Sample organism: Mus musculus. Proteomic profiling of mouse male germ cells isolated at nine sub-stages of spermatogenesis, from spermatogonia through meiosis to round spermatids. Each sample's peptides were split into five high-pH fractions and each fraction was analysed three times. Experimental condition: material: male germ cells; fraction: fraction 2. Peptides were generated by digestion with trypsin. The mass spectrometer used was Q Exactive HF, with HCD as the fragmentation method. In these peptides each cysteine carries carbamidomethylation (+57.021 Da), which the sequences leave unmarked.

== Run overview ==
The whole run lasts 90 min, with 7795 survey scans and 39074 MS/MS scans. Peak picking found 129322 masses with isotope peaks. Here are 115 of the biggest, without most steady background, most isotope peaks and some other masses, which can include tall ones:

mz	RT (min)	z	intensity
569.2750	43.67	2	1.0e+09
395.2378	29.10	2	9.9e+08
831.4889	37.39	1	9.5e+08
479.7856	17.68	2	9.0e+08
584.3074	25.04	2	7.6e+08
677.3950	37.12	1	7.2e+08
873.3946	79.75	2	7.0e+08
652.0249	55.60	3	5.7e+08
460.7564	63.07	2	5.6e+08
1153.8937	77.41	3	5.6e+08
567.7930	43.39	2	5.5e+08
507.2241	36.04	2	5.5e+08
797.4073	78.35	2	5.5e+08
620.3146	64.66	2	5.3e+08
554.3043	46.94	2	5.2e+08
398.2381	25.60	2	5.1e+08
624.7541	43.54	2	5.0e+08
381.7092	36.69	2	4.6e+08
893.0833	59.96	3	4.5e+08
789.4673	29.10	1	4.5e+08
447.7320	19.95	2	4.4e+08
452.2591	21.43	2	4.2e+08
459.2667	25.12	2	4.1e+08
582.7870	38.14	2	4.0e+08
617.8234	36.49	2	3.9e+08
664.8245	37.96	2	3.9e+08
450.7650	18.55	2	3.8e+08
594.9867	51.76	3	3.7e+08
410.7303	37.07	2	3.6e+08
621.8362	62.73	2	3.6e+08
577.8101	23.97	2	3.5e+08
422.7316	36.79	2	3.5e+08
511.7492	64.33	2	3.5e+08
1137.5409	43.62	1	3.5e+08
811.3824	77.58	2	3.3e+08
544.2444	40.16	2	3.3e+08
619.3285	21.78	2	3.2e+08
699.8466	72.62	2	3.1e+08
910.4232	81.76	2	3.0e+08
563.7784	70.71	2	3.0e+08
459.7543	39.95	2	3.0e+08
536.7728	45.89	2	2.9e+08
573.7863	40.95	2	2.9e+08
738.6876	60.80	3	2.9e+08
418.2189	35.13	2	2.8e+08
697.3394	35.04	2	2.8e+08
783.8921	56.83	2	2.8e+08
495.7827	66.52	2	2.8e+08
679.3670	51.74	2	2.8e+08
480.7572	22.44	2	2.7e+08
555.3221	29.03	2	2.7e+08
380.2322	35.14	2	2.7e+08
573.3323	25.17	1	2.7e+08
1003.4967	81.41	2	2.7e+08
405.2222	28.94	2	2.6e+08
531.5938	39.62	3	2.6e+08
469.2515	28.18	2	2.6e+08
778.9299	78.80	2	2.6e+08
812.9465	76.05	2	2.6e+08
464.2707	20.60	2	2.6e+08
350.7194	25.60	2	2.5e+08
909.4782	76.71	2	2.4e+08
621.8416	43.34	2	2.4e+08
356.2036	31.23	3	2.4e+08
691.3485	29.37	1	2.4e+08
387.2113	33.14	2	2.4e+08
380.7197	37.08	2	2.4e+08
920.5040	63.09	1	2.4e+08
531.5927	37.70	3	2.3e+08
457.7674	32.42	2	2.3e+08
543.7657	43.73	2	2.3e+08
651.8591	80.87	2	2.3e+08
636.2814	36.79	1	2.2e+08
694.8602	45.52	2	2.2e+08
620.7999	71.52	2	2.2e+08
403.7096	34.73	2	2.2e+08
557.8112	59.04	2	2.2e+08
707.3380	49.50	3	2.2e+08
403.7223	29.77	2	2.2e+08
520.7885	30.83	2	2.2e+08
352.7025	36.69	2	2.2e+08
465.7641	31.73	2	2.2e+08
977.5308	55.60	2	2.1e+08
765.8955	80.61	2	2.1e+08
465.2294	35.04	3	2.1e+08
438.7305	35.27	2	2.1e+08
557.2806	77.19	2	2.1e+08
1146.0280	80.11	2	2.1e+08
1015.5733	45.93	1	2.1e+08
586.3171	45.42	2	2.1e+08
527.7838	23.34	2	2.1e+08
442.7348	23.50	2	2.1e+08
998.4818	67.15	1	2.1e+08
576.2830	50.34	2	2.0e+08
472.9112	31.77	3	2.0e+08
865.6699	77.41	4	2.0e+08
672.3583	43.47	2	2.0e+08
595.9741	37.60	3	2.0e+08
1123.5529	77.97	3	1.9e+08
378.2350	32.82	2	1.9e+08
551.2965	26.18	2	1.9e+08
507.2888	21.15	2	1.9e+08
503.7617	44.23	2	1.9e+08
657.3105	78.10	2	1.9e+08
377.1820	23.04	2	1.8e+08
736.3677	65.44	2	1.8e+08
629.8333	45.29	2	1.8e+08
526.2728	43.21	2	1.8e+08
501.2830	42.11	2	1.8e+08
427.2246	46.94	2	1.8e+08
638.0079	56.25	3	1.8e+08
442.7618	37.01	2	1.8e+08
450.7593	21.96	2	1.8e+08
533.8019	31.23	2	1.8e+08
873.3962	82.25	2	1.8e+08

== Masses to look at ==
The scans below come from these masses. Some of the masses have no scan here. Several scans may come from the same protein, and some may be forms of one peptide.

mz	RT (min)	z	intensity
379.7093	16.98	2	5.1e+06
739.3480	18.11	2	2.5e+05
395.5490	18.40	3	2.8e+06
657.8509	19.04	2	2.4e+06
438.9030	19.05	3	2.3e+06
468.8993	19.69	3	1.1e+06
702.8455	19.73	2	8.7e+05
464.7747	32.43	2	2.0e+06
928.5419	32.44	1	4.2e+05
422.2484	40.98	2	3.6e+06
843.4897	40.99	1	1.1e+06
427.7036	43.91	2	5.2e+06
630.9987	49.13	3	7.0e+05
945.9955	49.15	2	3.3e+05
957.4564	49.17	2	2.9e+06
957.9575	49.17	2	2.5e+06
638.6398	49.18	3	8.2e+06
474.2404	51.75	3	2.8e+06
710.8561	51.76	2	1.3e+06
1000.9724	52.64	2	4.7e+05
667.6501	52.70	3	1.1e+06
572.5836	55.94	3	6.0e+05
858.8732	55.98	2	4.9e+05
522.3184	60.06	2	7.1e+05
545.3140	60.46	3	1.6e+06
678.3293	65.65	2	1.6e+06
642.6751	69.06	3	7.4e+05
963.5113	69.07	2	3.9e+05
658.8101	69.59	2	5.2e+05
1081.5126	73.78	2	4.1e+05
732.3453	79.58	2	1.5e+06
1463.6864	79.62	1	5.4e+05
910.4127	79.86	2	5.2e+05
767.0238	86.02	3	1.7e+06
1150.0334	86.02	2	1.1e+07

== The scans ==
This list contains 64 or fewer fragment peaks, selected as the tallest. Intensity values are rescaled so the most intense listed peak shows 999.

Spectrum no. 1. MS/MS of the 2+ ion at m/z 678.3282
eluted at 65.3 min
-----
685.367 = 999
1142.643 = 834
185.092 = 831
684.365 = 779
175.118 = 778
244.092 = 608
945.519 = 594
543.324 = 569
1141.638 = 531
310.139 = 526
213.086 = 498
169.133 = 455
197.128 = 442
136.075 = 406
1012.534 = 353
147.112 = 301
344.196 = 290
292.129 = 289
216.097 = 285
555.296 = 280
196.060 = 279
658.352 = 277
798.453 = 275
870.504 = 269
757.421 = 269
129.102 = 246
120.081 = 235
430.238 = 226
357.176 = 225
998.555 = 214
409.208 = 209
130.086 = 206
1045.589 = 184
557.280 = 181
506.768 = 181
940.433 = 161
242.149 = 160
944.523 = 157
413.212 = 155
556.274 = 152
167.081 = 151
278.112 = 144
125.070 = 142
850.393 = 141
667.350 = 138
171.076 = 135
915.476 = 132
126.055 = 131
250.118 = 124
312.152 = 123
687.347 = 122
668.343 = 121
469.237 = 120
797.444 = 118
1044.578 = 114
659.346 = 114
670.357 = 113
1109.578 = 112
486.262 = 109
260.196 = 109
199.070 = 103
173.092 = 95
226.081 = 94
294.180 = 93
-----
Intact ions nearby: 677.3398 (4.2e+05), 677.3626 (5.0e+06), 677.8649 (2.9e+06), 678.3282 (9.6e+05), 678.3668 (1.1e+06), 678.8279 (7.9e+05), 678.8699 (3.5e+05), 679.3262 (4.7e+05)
ID: MDPPSELYYLK
Chance of being right: 0.90
From: Scm-like with four mbt domains 2 (Sfmbt2, Q3UH63)
Peaks accounted for: {"y1-H2O": 129.102, "y1-NH3": 130.086, "immonium Y": 136.075, "y1": 147.112, "y2": 260.196, "y8²⁺": 506.768, "y9²⁺": 555.296, "y7": 915.476, "y8": 1012.534, "y9": 1109.578}
Probable second peptide in the scan: NELQLVDLPTGR, charge 2, m/z 677.87; its peaks: y1 175.118, b2 244.092, b3 357.176, y4 430.238, y5 543.324, y6 658.352, y7 757.421, y8 870.504, y9 998.555

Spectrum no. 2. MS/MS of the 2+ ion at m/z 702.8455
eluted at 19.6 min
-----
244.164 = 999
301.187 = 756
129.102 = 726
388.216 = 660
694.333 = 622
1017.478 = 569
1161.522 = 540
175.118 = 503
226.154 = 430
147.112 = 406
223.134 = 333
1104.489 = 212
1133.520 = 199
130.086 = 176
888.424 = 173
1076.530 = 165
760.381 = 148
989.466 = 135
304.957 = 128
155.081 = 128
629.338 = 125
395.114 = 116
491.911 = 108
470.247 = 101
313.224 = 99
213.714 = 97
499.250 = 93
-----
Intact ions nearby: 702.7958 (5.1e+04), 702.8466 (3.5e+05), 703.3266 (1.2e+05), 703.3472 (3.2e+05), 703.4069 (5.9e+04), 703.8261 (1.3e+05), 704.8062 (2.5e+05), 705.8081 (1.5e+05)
ID: RQGISSMQESGPK
Chance of being right: 0.99
From: General transcription factor IIE subunit 2 (Gtf2e2, Q9D902)
Peaks accounted for: {"y1-H2O": 129.102, "y1-NH3": 130.086, "y1": 147.112, "int(GP)": 155.081, "y2-H2O": 226.154, "y2": 244.164, "y3": 301.187, "y4": 388.216, "y5-H2O": 499.250, "b6": 629.338, "precursor-NH3²⁺": 694.333, "b7": 760.381, "b8": 888.424, "b9": 1017.478, "b10": 1104.489, "b11": 1161.522}

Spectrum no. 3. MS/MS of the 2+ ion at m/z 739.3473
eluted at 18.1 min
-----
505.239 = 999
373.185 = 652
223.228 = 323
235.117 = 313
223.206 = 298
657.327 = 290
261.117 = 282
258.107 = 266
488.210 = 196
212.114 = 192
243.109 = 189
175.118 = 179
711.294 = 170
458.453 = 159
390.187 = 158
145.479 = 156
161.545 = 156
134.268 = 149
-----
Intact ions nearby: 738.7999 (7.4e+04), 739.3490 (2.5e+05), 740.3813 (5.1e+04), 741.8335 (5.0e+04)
ID: not identified

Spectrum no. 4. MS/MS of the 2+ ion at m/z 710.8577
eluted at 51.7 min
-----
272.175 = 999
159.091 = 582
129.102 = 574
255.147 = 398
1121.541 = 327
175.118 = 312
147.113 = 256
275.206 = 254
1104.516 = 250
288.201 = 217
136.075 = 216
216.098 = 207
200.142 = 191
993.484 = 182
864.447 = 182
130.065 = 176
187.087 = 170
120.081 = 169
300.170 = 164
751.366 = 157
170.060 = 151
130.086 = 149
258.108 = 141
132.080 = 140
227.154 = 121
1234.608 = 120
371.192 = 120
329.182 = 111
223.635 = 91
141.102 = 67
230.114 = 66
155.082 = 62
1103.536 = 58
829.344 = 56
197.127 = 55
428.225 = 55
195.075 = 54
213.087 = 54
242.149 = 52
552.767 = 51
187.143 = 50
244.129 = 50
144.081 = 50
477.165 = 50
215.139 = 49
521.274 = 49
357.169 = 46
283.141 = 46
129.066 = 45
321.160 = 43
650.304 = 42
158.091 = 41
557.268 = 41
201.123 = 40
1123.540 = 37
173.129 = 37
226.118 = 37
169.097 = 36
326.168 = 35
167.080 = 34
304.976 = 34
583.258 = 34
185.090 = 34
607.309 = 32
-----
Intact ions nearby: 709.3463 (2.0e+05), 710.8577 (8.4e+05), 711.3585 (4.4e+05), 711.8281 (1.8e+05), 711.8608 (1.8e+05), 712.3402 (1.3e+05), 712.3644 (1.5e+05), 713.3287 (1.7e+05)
ID: WIQEITEMDKK
Chance of being right: 0.99
From: Testis-expressed protein 30 (Tex30, Q3TUU5)
Peaks accounted for: {"y1-H2O": 129.102, "y1-NH3": 130.086, "y1": 147.113, "immonium W": 159.091, "int(IT-CO)": 187.143, "int(IT-H2O)": 197.127, "int(IT)": 215.139, "int(QE-CO)": 230.114, "int(IQ)": 242.149, "int(DK)": 244.129, "int(QE)": 258.108, "a2": 272.175, "y2": 275.206, "b2": 300.170, "int(IQE)": 371.192, "b3": 428.225, "int(TEMD)": 477.165, "y4": 521.274, "y9-NH3²⁺": 552.767, "b4": 557.268, "y6": 751.366, "y7": 864.447, "y8": 993.484, "y9-H2O": 1103.536, "y9-NH3": 1104.516, "y9": 1121.541}

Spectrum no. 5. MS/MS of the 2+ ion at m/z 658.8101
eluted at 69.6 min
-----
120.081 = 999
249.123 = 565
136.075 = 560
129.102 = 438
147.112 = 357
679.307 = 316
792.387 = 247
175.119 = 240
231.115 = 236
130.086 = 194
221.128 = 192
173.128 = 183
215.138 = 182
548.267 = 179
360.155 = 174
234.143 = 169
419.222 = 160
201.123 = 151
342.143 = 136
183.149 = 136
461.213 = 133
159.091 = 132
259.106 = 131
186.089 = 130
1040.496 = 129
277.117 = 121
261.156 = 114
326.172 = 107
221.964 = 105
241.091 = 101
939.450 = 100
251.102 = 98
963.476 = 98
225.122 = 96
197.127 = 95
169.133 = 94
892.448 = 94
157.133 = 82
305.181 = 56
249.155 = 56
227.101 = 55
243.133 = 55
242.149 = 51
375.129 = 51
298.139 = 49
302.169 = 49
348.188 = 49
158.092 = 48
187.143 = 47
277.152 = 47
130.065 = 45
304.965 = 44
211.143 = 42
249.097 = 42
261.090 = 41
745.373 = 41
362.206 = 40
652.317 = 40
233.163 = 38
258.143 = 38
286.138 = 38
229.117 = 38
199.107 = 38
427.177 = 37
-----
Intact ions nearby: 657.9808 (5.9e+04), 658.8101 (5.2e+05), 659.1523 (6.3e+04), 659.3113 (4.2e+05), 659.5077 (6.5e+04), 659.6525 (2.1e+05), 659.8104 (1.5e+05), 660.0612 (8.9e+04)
ID: EFTFLMENASK
Chance of being right: 0.99
From: Folliculin-interacting protein 1 (Fnip1, Q68FD7)
Peaks accounted for: {"immonium F": 120.081, "y1-H2O": 129.102, "y1-NH3": 130.086, "y1": 147.112, "int(FL-CO)": 233.163, "y2": 234.143, "a2": 249.123, "b2-H2O": 259.106, "int(ME)": 261.090, "int(FL)": 261.156, "b2": 277.117, "y3": 305.181, "b3-H2O": 360.155, "int(TFL)": 362.206, "int(MEN)": 375.129, "y4": 419.222, "y5": 548.267, "y6": 679.307, "y7": 792.387, "y8": 939.450, "y9": 1040.496}

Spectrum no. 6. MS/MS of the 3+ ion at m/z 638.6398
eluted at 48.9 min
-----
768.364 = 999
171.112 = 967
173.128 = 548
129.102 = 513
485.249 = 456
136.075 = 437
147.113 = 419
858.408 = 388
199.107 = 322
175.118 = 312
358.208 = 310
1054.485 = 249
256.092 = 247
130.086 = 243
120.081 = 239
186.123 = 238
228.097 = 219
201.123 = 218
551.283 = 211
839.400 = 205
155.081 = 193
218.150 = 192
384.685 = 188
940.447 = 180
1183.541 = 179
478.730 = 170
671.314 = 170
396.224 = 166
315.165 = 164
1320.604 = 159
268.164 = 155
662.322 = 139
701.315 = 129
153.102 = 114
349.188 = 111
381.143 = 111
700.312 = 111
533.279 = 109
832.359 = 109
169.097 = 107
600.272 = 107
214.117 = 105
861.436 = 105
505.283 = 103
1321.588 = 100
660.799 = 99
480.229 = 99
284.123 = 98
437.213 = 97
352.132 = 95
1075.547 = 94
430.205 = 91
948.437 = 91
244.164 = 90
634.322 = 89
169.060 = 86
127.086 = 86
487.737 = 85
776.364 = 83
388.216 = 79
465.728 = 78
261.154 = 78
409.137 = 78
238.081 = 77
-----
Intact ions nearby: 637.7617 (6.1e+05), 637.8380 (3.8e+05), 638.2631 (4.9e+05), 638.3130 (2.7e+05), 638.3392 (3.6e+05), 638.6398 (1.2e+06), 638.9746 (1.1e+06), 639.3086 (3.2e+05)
ID: TPPGLQHENTAPADYFR
Chance of being right: 0.99
From: Nucleoporin p58/p45 (Nup58, Q8R332)
Peaks accounted for: {"immonium F": 120.081, "int(PG-CO)": 127.086, "immonium Y": 136.075, "int(PG)": 155.081, "int(AP)": 169.097, "a2": 171.112, "y1": 175.118, "b2": 199.107, "a3": 268.164, "int(PAD)": 284.123, "y6²⁺": 384.685, "int(PGLQ)": 396.224, "b9-H2O²⁺": 478.730, "y3": 485.249, "b9²⁺": 487.737, "int(PGLQH)": 533.279, "y4": 600.272, "y11²⁺": 660.799, "int(PGLQHE)": 662.322, "y5": 671.314, "y6": 768.364, "y7": 839.400, "y15²⁺": 858.408, "y8": 940.447, "y9": 1054.485, "y10": 1183.541, "y11": 1320.604}

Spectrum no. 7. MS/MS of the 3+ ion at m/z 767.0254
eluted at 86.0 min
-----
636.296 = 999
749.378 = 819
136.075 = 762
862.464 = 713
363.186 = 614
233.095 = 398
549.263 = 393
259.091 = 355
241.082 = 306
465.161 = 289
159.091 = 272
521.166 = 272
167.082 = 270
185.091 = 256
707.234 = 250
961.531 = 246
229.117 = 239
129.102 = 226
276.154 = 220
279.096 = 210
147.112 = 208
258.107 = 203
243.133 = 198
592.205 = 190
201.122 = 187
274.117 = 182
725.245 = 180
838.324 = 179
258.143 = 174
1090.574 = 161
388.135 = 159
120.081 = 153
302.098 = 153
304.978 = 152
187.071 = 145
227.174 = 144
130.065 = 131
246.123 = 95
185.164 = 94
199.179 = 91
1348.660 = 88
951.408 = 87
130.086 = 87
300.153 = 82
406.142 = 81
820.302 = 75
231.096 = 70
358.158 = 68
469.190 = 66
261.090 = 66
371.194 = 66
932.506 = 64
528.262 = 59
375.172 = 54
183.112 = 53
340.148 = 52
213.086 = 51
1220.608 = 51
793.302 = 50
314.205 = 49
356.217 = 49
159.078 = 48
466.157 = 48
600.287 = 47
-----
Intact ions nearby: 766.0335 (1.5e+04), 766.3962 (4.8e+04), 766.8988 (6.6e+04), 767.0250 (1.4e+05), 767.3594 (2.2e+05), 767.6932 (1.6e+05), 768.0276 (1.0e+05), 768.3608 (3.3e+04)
ID: EMYDADLLEEEVIISWSEK
Chance of being right: 0.99
From: Eukaryotic translation initiation factor 5 (Eif5, P59325)
Peaks accounted for: {"y1-H2O": 129.102, "y1-NH3": 130.086, "immonium Y": 136.075, "y1": 147.112, "immonium W": 159.091, "int(IS-H2O)": 183.112, "int(DA)": 187.071, "int(LL-CO)": 199.179, "int(IS)": 201.122, "int(LL)": 227.174, "int(DL)": 229.117, "int(EE-CO)": 231.096, "a2": 233.095, "int(EE-H2O)": 241.082, "int(LE)": 243.133, "int(SW-CO)": 246.123, "y2-H2O": 258.143, "int(EE)": 259.091, "b2": 261.090, "int(SW)": 274.117, "y2": 276.154, "int(YD)": 279.096, "int(ADL)": 300.153, "int(DAD)": 302.098, "int(IIS)": 314.205, "int(EEV-H2O)": 340.148, "int(LLE)": 356.217, "int(EEV)": 358.158, "y3": 363.186, "int(EEE)": 388.135, "b3-H2O": 406.142, "int(YDAD)": 465.161, "b4-H2O": 521.166, "y4": 549.263, "b5-H2O": 592.205, "y5": 636.296, "b6-H2O": 707.234, "b6": 725.245, "y6": 749.378, "b7": 838.324, "y7": 862.464, "b8": 951.408, "y8": 961.531, "y9": 1090.574, "y11": 1348.660}

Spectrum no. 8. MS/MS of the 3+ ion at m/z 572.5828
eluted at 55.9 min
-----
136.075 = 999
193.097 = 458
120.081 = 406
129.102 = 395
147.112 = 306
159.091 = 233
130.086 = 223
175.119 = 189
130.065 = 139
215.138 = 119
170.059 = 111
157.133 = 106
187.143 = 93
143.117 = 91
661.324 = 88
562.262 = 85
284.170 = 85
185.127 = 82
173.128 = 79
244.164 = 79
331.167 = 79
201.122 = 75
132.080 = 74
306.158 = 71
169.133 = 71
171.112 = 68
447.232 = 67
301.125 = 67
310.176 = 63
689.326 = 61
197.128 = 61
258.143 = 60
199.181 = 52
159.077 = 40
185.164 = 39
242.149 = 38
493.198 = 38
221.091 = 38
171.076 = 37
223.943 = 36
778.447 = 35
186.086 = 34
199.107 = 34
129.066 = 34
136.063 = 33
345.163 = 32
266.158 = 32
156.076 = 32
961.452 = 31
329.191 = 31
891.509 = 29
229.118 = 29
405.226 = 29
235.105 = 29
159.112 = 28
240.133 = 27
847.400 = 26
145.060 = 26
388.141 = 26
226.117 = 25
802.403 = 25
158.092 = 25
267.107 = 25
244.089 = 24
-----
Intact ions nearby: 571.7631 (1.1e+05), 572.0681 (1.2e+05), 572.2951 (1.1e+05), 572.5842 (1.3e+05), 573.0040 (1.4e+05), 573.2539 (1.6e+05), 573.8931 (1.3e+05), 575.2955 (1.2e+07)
ID: GYSGQDFNWVDYHK
Chance of being right: 0.99
From: Scm-like with four mbt domains 2 (Sfmbt2, Q3UH63)
Peaks accounted for: {"immonium F": 120.081, "y1-H2O": 129.102, "y1-NH3": 130.086, "immonium Y": 136.075, "int(SG)": 145.060, "y1": 147.112, "int(GQ-CO)": 158.092, "immonium W": 159.091, "int(GQ)": 186.086, "a2": 193.097, "b2": 221.091, "int(QD)": 244.089, "y2-H2O": 266.158, "y2": 284.170, "y5²⁺": 331.167, "int(SGQD)": 388.141, "y3": 447.232, "b5": 493.198, "y4": 562.262, "y5": 661.324, "y6": 847.400, "y7": 961.452}

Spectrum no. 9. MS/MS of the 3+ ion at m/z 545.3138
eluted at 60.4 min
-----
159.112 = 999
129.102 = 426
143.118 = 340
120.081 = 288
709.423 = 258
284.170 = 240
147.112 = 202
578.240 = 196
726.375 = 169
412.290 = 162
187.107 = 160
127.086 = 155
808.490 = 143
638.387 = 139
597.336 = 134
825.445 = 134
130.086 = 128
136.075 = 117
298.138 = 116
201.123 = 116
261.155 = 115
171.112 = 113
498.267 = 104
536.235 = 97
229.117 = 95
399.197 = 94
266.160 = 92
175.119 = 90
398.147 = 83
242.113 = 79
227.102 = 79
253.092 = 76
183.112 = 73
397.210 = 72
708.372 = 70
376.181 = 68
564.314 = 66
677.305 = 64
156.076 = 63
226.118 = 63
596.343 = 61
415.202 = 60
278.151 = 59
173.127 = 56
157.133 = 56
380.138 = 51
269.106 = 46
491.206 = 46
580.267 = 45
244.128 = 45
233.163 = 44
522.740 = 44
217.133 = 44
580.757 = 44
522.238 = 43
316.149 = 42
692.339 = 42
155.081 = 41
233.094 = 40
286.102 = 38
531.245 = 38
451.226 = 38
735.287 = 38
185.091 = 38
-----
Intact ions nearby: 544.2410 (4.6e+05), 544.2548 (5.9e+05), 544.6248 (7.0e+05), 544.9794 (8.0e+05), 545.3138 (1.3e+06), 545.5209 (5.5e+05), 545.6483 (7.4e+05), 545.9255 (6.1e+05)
ID: KAVIPEAVVEVVDHK with an M+1 precursor
Chance of being right: 0.99
From: Protein arginine N-methyltransferase 3 (Prmt3, Q922H1)
Peaks accounted for: {"y1-H2O": 129.102, "y1-NH3": 130.086, "y1": 147.112, "b2-NH3": 183.112, "y2-H2O": 266.160, "y2": 284.170, "int(PEA)": 298.138, "int(PEAV)": 397.210, "y3": 399.197, "b4": 412.290, "int(VVDH)": 451.226, "y4": 498.267, "y5": 597.336, "b6": 638.387, "y6-H2O": 708.372, "b7": 709.423, "y6": 726.375, "b8": 808.490, "y7": 825.445}

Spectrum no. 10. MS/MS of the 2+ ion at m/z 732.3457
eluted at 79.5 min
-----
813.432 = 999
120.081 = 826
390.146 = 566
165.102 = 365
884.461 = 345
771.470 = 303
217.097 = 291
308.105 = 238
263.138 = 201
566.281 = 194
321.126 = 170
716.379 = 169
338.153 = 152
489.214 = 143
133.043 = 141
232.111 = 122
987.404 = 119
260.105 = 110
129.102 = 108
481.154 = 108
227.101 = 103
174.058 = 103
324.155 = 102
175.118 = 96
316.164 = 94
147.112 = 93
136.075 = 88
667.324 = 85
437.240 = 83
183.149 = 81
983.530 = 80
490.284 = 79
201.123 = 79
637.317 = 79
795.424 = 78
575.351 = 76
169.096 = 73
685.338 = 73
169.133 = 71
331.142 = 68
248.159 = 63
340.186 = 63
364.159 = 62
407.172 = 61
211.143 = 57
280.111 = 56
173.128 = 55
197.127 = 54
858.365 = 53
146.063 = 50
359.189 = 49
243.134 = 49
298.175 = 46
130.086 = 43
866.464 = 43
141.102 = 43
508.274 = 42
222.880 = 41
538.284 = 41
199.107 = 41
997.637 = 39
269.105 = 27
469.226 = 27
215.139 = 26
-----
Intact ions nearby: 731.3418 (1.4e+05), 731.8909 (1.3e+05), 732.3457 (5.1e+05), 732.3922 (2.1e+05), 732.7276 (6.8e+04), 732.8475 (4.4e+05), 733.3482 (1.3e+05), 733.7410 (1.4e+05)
ID: (ac)-MFCVAPPELETK
Chance of being right: 0.99
From: Phosphoribosyl pyrophosphate synthase-associated protein 2 (Prpsap2, Q8R574)
Peaks accounted for: {"immonium F": 120.081, "y1-H2O": 129.102, "y1-NH3": 130.086, "immonium C(cam)": 133.043, "a1": 146.063, "y1": 147.112, "b1": 174.058, "y2": 248.159, "b2": 321.126, "int(PPE)": 324.155, "int(CVA)": 331.142, "int(PEL)": 340.186, "y3-H2O": 359.189, "int(FCV)": 407.172, "int(PPEL)": 437.240, "int(PELE)": 469.226, "b3": 481.154, "y4": 490.284, "int(PPELE)": 566.281, "int(PPELET)": 667.324, "y6": 716.379, "y7-H2O": 795.424, "y7": 813.432, "y8-H2O": 866.464, "y8": 884.461, "y9": 983.530}

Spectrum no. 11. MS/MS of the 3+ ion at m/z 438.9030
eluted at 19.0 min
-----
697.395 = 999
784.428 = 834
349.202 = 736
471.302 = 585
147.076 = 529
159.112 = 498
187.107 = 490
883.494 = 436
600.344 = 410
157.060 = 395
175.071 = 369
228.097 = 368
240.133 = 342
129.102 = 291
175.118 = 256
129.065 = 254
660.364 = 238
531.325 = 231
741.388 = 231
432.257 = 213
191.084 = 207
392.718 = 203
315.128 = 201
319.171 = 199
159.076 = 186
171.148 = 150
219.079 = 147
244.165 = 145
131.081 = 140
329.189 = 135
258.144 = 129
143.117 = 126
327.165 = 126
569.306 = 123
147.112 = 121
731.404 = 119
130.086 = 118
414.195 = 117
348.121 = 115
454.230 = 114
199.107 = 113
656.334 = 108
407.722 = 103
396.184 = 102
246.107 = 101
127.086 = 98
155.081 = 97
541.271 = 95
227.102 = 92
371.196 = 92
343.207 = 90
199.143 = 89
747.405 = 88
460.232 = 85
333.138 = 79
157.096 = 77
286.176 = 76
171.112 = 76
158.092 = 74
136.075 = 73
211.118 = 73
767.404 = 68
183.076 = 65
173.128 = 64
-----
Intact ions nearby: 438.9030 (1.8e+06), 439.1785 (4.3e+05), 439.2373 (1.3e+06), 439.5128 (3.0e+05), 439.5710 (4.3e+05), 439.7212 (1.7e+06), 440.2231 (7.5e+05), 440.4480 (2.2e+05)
ID: SSASVVSPEARPK
Chance of being right: 0.99
From: EZH inhibitory protein (Ezhip, B1B0V2)
Peaks accounted for: {"y1-H2O": 129.102, "y1-NH3": 130.086, "int(SA-CO)": 131.081, "a2": 147.076, "y1": 147.112, "b2-H2O": 157.060, "int(SA)": 159.076, "int(SV-CO)": 159.112, "int(VV-CO)": 171.148, "b2": 175.071, "int(SV)": 187.107, "int(PE-CO)": 199.107, "int(VV)": 199.143, "int(PE)": 227.102, "b3-H2O": 228.097, "int(ASV-H2O)": 240.133, "y2": 244.165, "b3": 246.107, "int(ASV)": 258.144, "int(SVV)": 286.176, "b4-H2O": 315.128, "b4": 333.138, "y6²⁺": 349.202, "y7²⁺": 392.718, "b5-H2O": 414.195, "y4": 471.302, "y5": 600.344, "y6": 697.395, "y7-NH3": 767.404, "y7": 784.428, "y8": 883.494}
Probable second peptide in the scan: M(ox)AEVIGSR, charge 2, m/z 439.72; its peaks: y1 175.118, b2 219.079, y3 319.171, b3 348.121, y4 432.257, y5 531.325, y6 660.364, y7 731.404

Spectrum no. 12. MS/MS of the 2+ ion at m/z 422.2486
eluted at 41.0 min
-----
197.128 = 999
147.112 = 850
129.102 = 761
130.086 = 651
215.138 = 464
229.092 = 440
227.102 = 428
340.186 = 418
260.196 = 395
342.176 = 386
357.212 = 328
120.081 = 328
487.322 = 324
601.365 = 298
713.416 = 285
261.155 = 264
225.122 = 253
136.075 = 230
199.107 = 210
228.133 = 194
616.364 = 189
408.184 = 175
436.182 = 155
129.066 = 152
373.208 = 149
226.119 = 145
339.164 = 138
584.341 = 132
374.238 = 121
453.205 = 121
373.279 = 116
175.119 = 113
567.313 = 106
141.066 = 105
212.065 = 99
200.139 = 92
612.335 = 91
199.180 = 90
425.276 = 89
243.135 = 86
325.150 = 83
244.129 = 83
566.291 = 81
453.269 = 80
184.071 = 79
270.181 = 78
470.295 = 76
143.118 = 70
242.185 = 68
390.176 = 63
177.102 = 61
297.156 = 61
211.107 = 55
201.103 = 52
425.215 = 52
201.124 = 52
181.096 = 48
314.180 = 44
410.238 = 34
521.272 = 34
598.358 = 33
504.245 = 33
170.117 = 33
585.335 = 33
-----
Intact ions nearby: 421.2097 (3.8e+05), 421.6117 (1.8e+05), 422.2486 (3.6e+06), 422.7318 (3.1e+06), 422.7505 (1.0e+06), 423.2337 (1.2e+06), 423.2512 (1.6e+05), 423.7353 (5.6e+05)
ID: ELNNLLK
Chance of being right: 0.90
Peaks accounted for: {"y1-H2O": 129.102, "y1-NH3": 130.086, "y1": 147.112, "a2": 215.138, "b2-H2O": 225.122, "y2-H2O": 242.185, "b2": 243.135, "y2": 260.196, "b3-H2O": 339.164, "int(LNN)": 342.176, "y3": 373.279, "b4-H2O": 453.205, "y4-NH3": 470.295, "y4": 487.322, "b5-H2O": 566.291, "y5-NH3": 584.341, "y5": 601.365}

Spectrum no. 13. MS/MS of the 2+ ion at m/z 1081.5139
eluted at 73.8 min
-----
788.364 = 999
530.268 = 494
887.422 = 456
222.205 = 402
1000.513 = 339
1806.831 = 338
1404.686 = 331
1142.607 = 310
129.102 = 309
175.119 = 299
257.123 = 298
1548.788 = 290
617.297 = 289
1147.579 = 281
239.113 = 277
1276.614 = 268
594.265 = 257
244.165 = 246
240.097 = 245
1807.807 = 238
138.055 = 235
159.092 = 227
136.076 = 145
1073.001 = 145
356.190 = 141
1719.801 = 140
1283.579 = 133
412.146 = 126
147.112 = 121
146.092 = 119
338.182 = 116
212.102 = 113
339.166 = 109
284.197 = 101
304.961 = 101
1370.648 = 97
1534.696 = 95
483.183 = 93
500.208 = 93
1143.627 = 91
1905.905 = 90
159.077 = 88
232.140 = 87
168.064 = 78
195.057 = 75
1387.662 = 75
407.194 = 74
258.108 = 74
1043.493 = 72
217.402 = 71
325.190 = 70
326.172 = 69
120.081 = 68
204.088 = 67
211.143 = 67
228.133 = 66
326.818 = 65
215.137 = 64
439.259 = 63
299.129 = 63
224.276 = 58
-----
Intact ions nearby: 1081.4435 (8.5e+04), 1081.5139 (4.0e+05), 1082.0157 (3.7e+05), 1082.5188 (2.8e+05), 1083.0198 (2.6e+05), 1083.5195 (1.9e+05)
ID: QQVSWEQEFLVGNSPGGSGR
Chance of being right: 0.99
From: Spindlin interactor and repressor of chromatin-binding protein (Spindoc, Q05AH6)
Peaks accounted for: {"immonium F": 120.081, "immonium W": 159.092, "y1": 175.119, "int(PGG)": 212.102, "int(QV)": 228.133, "y2": 232.140, "b2-H2O": 239.113, "b2-NH3": 240.097, "b2": 257.123, "int(EQ)": 258.108, "b3-H2O": 338.182, "b3-NH3": 339.166, "b3": 356.190, "y6": 530.268, "y7": 617.297, "y9": 788.364, "y10": 887.422, "y11": 1000.513, "precursor-NH3²⁺": 1073.001, "y12": 1147.579, "y13": 1276.614, "y14-NH3": 1387.662, "y14": 1404.686, "y16": 1719.801, "y17": 1806.831, "y18": 1905.905}

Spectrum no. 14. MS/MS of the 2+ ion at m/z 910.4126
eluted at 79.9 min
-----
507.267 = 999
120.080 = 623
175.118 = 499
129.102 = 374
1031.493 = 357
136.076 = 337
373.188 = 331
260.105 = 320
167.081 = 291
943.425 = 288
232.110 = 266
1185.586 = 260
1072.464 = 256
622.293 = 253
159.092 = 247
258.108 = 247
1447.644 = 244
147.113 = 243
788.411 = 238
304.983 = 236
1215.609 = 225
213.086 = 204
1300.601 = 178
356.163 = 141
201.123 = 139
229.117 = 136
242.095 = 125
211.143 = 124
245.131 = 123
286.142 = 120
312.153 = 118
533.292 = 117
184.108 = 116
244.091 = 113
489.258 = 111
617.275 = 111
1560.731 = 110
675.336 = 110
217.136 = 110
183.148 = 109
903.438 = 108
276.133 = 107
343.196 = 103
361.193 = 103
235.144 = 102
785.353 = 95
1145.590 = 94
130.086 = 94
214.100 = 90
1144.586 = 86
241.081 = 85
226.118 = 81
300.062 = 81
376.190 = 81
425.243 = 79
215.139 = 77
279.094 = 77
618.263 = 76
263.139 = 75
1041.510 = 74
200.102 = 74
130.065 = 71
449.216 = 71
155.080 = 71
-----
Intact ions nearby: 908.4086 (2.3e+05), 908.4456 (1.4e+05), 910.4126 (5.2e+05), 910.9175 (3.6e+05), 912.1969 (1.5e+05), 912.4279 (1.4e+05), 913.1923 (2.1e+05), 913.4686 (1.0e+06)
ID: QMLFDLESAYN(deam)AFNR
Chance of being right: 0.95
Other possibilities: QMLFDLESAYNAFN(deam)R (0.05)
Same sequence; the site is what is uncertain.
From: Vacuolar protein sorting-associated protein 28 homolog (Vps28, Q9D1C8)
Fragments explained for the first candidate: {"immonium F": 120.080, "immonium Y": 136.076, "y1": 175.118, "int(DL-CO)": 201.123, "int(ML-CO)": 217.136, "int(DL)": 229.117, "a2": 232.110, "b2-H2O": 242.095, "int(ML)": 245.131, "b2": 260.105, "int(YN(deam))": 279.094, "b3-NH3": 356.163, "b3": 373.188, "y4-H2O": 489.258, "y4": 507.267, "b5-H2O": 617.275, "b5-NH3": 618.263, "y5": 622.293, "y6": 785.353, "y8": 943.425, "y9": 1072.464, "y12": 1447.644, "y13": 1560.731}

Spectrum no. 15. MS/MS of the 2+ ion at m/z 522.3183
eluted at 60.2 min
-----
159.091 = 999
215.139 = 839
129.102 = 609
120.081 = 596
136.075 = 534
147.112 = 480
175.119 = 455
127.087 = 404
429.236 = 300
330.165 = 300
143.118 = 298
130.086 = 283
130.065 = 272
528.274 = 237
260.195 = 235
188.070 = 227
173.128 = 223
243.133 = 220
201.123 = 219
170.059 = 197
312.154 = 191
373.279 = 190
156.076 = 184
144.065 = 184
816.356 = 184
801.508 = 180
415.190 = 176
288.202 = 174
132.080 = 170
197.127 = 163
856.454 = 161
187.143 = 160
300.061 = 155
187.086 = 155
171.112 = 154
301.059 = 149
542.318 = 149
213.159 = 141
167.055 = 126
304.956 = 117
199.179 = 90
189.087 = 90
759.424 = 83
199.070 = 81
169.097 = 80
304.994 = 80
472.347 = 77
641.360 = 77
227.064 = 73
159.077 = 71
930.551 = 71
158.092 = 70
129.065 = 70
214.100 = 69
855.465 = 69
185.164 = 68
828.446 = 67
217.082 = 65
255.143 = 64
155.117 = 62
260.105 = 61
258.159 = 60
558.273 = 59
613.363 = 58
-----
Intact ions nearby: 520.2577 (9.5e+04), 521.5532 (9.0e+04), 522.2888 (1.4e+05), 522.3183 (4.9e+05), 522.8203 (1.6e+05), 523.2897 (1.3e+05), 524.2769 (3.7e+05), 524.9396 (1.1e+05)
ID: LEDTIVLIK
Chance of being right: 0.99
From: Protein arginine N-methyltransferase 3 (Prmt3, Q922H1)
Peaks accounted for: {"y1-H2O": 129.102, "y1-NH3": 130.086, "y1": 147.112, "a2": 215.139, "b2": 243.133, "y2": 260.195, "a3": 330.165, "y3": 373.279, "y4": 472.347, "y7": 801.508, "y8": 930.551}

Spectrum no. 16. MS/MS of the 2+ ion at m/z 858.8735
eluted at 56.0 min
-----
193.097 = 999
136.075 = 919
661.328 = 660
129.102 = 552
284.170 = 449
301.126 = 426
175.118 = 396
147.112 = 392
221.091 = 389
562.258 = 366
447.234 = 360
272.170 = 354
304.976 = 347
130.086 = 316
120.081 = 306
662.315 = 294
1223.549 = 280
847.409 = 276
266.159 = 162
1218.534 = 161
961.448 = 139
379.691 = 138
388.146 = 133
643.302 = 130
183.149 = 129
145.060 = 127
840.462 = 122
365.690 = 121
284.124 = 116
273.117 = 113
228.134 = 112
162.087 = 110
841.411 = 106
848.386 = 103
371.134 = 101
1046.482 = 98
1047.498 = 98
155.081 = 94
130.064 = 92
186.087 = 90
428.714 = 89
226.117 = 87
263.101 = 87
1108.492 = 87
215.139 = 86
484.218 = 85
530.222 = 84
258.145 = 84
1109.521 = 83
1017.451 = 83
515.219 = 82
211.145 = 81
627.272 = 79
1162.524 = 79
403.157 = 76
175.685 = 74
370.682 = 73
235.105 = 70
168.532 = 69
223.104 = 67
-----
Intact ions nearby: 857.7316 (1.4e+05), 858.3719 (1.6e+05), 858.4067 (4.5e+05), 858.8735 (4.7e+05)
ID: GYSGQDFNWVDYHK with an M+1 precursor
Chance of being right: 0.99
From: Scm-like with four mbt domains 2 (Sfmbt2, Q3UH63)
Peaks accounted for: {"immonium F": 120.081, "y1-H2O": 129.102, "y1-NH3": 130.086, "immonium Y": 136.075, "int(SG)": 145.060, "y1": 147.112, "int(GQ)": 186.087, "a2": 193.097, "b2": 221.091, "int(DF-CO)": 235.105, "int(DF)": 263.101, "y2-H2O": 266.159, "int(SGQ)": 273.117, "y2": 284.170, "int(NW)": 301.126, "int(SGQD)": 388.146, "y3": 447.234, "int(NWVD)": 515.219, "y4": 562.258, "y5": 661.328, "y6": 847.409, "y7": 961.448, "y9": 1223.549}

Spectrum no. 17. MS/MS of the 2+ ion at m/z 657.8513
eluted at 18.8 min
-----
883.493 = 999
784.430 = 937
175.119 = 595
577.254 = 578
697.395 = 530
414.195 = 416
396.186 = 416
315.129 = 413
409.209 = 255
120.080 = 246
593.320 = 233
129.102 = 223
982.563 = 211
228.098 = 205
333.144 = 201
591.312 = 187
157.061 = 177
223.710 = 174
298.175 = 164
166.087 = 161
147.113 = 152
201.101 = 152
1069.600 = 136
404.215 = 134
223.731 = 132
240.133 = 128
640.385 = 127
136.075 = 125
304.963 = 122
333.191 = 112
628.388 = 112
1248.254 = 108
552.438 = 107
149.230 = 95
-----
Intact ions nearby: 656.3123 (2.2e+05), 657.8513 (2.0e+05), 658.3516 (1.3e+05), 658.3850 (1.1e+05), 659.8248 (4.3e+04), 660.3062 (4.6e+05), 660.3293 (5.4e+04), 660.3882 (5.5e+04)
Same neutral mass as scan 11, in a different charge state and at about the same time. Recurring here: that scan's b4, y1, y6, y7 and y8.
ID: SSASVVSPEARPK
Chance of being right: 0.99
From: EZH inhibitory protein (Ezhip, B1B0V2)
Peaks accounted for: {"y1-H2O": 129.102, "y1": 147.113, "b2-H2O": 157.061, "b3-H2O": 228.098, "b4-H2O": 315.129, "b4": 333.144, "b5-H2O": 414.195, "y6": 697.395, "y7": 784.430, "y8": 883.493, "y9": 982.563, "y10": 1069.600}

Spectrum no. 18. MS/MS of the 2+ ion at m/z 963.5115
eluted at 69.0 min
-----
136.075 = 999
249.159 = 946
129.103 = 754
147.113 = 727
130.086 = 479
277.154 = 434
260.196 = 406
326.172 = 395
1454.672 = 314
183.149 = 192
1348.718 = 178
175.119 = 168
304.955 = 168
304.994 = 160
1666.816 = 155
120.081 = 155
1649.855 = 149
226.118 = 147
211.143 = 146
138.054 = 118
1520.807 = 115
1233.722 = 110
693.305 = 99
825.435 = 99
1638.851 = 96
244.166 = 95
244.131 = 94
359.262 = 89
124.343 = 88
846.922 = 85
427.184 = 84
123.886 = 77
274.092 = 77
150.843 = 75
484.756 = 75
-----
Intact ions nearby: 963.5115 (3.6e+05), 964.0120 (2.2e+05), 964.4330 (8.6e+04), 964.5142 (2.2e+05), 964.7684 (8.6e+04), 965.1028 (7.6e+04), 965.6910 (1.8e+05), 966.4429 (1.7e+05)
ID: YLETADYAIREEIVLK
Chance of being right: 0.90
From: AP-2 complex subunit alpha-1 (Ap2a1, P17426)
Peaks accounted for: {"y1-H2O": 129.103, "y1-NH3": 130.086, "immonium Y": 136.075, "y1": 147.113, "a2": 249.159, "y2": 260.196, "b2": 277.154, "y3": 359.262, "b6": 693.305, "y14²⁺": 825.435, "y10": 1233.722, "y11": 1348.718, "b12": 1454.672, "y13": 1520.807, "y14": 1649.855, "b14": 1666.816}

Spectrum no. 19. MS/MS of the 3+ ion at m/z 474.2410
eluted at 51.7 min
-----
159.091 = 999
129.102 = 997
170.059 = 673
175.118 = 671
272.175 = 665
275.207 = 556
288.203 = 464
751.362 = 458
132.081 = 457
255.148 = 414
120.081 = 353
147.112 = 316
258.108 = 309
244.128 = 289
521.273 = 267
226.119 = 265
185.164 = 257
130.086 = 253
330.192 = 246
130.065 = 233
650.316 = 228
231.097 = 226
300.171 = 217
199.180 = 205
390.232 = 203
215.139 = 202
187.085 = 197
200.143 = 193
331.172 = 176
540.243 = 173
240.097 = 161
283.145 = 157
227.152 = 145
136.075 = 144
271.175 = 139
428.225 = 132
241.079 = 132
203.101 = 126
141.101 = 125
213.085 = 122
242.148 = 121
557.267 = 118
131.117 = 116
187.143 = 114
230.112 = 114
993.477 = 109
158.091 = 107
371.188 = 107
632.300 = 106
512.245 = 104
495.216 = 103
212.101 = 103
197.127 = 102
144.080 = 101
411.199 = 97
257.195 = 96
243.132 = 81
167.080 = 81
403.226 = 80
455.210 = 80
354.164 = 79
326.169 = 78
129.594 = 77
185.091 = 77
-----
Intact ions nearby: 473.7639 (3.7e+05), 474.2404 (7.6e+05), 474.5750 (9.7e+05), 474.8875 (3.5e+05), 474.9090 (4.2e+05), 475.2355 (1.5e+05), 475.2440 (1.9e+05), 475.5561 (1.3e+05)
The same neutral mass as scan 4, in a different charge state and at about the same time. The peaks in common include that scan's b2, b3, b4, y1, y2, y4, y6 and y8.
ID: WIQEITEMDKK
Chance of being right: 0.99
From: Testis-expressed protein 30 (Tex30, Q3TUU5)
Peaks accounted for: {"y1-H2O": 129.102, "y2-NH3²⁺": 129.594, "y1-NH3": 130.086, "y1": 147.112, "immonium W": 159.091, "y2-H2O": 257.195, "a2": 272.175, "y2": 275.207, "b2": 300.171, "int(IQE)": 371.188, "y3": 390.232, "b3-NH3": 411.199, "b3": 428.225, "y4": 521.273, "b4-NH3": 540.243, "b4": 557.267, "y5-H2O": 632.300, "y5": 650.316, "y6": 751.362, "y8": 993.477}

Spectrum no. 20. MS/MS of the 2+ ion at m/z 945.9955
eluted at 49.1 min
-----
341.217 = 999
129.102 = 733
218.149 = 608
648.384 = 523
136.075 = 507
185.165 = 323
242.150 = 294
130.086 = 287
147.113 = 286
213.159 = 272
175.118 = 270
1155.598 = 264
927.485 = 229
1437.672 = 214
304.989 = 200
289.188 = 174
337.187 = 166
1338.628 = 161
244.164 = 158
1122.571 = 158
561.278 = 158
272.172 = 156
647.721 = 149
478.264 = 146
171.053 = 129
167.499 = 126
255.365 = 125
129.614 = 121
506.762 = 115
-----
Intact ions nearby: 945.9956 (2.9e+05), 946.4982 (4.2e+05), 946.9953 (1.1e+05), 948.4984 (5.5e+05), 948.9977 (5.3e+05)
ID: VLQIVTN(deam)RDDVQGYAAK
Chance of being right: 0.90
From: AP-2 complex subunit alpha-1 (Ap2a1, P17426)
Peaks accounted for: {"y1-H2O": 129.102, "y1-NH3": 130.086, "immonium Y": 136.075, "y1": 147.113, "a2": 185.165, "b2": 213.159, "y2": 218.149, "int(LQ)": 242.150, "y3": 289.188, "b3": 341.217, "b10": 1155.598, "y12": 1338.628}

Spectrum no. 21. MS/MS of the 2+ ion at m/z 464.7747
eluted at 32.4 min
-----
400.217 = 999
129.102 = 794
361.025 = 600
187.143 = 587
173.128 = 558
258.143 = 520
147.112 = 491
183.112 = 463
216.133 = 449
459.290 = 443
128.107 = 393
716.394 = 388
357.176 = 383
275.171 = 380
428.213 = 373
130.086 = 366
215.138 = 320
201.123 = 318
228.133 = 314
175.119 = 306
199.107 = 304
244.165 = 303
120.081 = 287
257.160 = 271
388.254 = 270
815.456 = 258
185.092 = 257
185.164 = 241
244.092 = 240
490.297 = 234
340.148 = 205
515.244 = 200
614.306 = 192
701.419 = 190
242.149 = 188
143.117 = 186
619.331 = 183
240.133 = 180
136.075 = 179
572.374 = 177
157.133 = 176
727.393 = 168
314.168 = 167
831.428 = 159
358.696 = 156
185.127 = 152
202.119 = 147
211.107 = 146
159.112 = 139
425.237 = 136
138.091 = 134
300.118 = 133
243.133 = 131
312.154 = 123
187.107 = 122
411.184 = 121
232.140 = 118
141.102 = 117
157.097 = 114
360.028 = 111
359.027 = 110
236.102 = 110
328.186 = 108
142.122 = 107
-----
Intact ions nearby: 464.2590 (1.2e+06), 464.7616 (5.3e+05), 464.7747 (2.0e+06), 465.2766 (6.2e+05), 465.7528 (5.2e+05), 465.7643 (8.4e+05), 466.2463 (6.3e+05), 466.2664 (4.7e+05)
ID: INELAIQK
Chance of being right: 0.99
From: Phosphatidylinositol 4,5-bisphosphate 3-kinase catalytic subunit beta isoform (Pik3cb, Q8BTI9)
Peaks accounted for: {"y1-H2O": 129.102, "y1-NH3": 130.086, "y1": 147.112, "b2-NH3": 211.107, "b2": 228.133, "y2-H2O": 257.160, "y2-NH3": 258.143, "y2": 275.171, "int(ELA)": 314.168, "b3-NH3": 340.148, "b3": 357.176, "y3": 388.254, "int(NELA)": 428.213, "y4": 459.290, "y5": 572.374, "y6": 701.419, "y7": 815.456}

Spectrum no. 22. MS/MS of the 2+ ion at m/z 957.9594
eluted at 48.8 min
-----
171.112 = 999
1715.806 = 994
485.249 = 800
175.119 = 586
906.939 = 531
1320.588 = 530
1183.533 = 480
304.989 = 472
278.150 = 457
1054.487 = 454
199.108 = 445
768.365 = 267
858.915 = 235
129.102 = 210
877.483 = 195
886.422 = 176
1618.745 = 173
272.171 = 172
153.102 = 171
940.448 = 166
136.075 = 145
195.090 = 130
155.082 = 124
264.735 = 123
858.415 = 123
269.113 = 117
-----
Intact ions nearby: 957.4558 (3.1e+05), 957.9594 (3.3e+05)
ID: TPPGLQHENTAPADYFR with an M+1 precursor
Chance of being right: 0.99
From: Nucleoporin p58/p45 (Nup58, Q8R332)
Peaks accounted for: {"immonium Y": 136.075, "int(PG)": 155.082, "a2": 171.112, "y1": 175.119, "b2": 199.108, "b3-H2O": 278.150, "y3": 485.249, "y6": 768.365, "y15²⁺": 858.415, "y15²⁺ M+1": 858.915, "y16²⁺": 906.939, "y8": 940.448, "y9": 1054.487, "y10": 1183.533, "y11": 1320.588, "y14": 1618.745, "y15": 1715.806}

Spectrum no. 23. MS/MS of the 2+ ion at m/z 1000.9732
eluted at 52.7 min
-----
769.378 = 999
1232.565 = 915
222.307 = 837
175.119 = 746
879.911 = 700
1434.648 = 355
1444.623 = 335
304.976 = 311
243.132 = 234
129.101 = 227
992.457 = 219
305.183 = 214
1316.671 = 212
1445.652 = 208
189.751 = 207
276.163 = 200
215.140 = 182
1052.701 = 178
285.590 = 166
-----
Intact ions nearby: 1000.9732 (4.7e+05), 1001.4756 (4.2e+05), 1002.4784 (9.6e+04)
ID: LEASRPDFFNQEYQTR
Chance of being right: 0.90
From: Cytosolic iron-sulfur assembly component 3 (Ciao3, Q7TMW6)
Peaks accounted for: {"y1": 175.119, "a2": 215.140, "b2": 243.132, "y2": 276.163, "b7": 769.378, "y14²⁺": 879.911, "precursor-NH3²⁺": 992.457, "y9": 1232.565, "b12": 1434.648, "y11": 1444.623}

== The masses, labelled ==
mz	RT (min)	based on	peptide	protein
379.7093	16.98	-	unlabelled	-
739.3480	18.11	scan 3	unlabelled	-
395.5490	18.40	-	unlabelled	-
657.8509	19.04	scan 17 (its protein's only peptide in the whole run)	SSASVVSPEARPK	Ezhip (rests on one peptide)
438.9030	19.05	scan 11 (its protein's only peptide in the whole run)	SSASVVSPEARPK	Ezhip (rests on one peptide)
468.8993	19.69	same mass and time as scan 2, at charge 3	RQGISSMQESGPK	Gtf2e2
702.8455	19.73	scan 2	RQGISSMQESGPK	Gtf2e2
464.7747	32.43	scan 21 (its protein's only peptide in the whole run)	INELAIQK	Pik3cb (rests on one peptide)
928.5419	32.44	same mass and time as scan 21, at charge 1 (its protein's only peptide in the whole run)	INELAIQK	Pik3cb (rests on one peptide)
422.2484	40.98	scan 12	ELNNLLK	-
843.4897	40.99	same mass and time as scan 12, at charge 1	ELNNLLK	-
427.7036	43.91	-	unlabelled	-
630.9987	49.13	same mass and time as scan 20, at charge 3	VLQIVTN(deam)RDDVQGYAAK	Ap2a1
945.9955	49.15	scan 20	VLQIVTN(deam)RDDVQGYAAK	Ap2a1
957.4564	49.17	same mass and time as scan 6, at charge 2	TPPGLQHENTAPADYFR	Nup58
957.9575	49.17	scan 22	TPPGLQHENTAPADYFR with an M+1 precursor	Nup58
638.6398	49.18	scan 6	TPPGLQHENTAPADYFR	Nup58
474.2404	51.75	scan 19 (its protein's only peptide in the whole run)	WIQEITEMDKK	Tex30 (rests on one peptide)
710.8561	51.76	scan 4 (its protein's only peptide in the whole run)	WIQEITEMDKK	Tex30 (rests on one peptide)
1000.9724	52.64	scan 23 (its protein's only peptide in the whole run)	LEASRPDFFNQEYQTR	Ciao3 (rests on one peptide)
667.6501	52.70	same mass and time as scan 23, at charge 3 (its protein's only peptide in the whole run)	LEASRPDFFNQEYQTR	Ciao3 (rests on one peptide)
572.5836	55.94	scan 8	GYSGQDFNWVDYHK	Sfmbt2
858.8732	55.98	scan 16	GYSGQDFNWVDYHK with an M+1 precursor	Sfmbt2
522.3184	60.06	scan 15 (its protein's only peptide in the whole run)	LEDTIVLIK	Prmt3 (rests on one peptide)
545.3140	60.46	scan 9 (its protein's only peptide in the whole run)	KAVIPEAVVEVVDHK with an M+1 precursor	Prmt3 (rests on one peptide)
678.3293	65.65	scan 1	MDPPSELYYLK	Sfmbt2
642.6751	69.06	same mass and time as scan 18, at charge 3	YLETADYAIREEIVLK	Ap2a1
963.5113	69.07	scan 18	YLETADYAIREEIVLK	Ap2a1
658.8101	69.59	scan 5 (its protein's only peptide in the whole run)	EFTFLMENASK	Fnip1 (rests on one peptide)
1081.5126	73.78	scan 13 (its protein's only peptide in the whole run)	QQVSWEQEFLVGNSPGGSGR	Spindoc (rests on one peptide)
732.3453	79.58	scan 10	(ac)-MFCVAPPELETK	Prpsap2
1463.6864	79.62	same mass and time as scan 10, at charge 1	(ac)-MFCVAPPELETK	Prpsap2
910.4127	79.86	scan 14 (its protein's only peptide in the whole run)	QMLFDLESAYN(deam)AFNR (site uncertain)	Vps28 (rests on one peptide)
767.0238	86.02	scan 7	EMYDADLLEEEVIISWSEK	Eif5
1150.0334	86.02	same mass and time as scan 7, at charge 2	EMYDADLLEEEVIISWSEK	Eif5

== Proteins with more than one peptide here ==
- Scans 1, 8 and 16: 2 peptides of Scm-like with four mbt domains 2 (Sfmbt2, Q3UH63). These scans cover residues 252-262 and 373-386 of its 975 residues.
- Scans 9 and 15: 2 peptides of Protein arginine N-methyltransferase 3 (Prmt3, Q922H1). These scans cover residues 299-307 and 393-407 of its 528 residues.
- Scans 18 and 20: 2 peptides of AP-2 complex subunit alpha-1 (Ap2a1, P17426). These scans cover residues 412-427 and 465-481 of its 977 residues.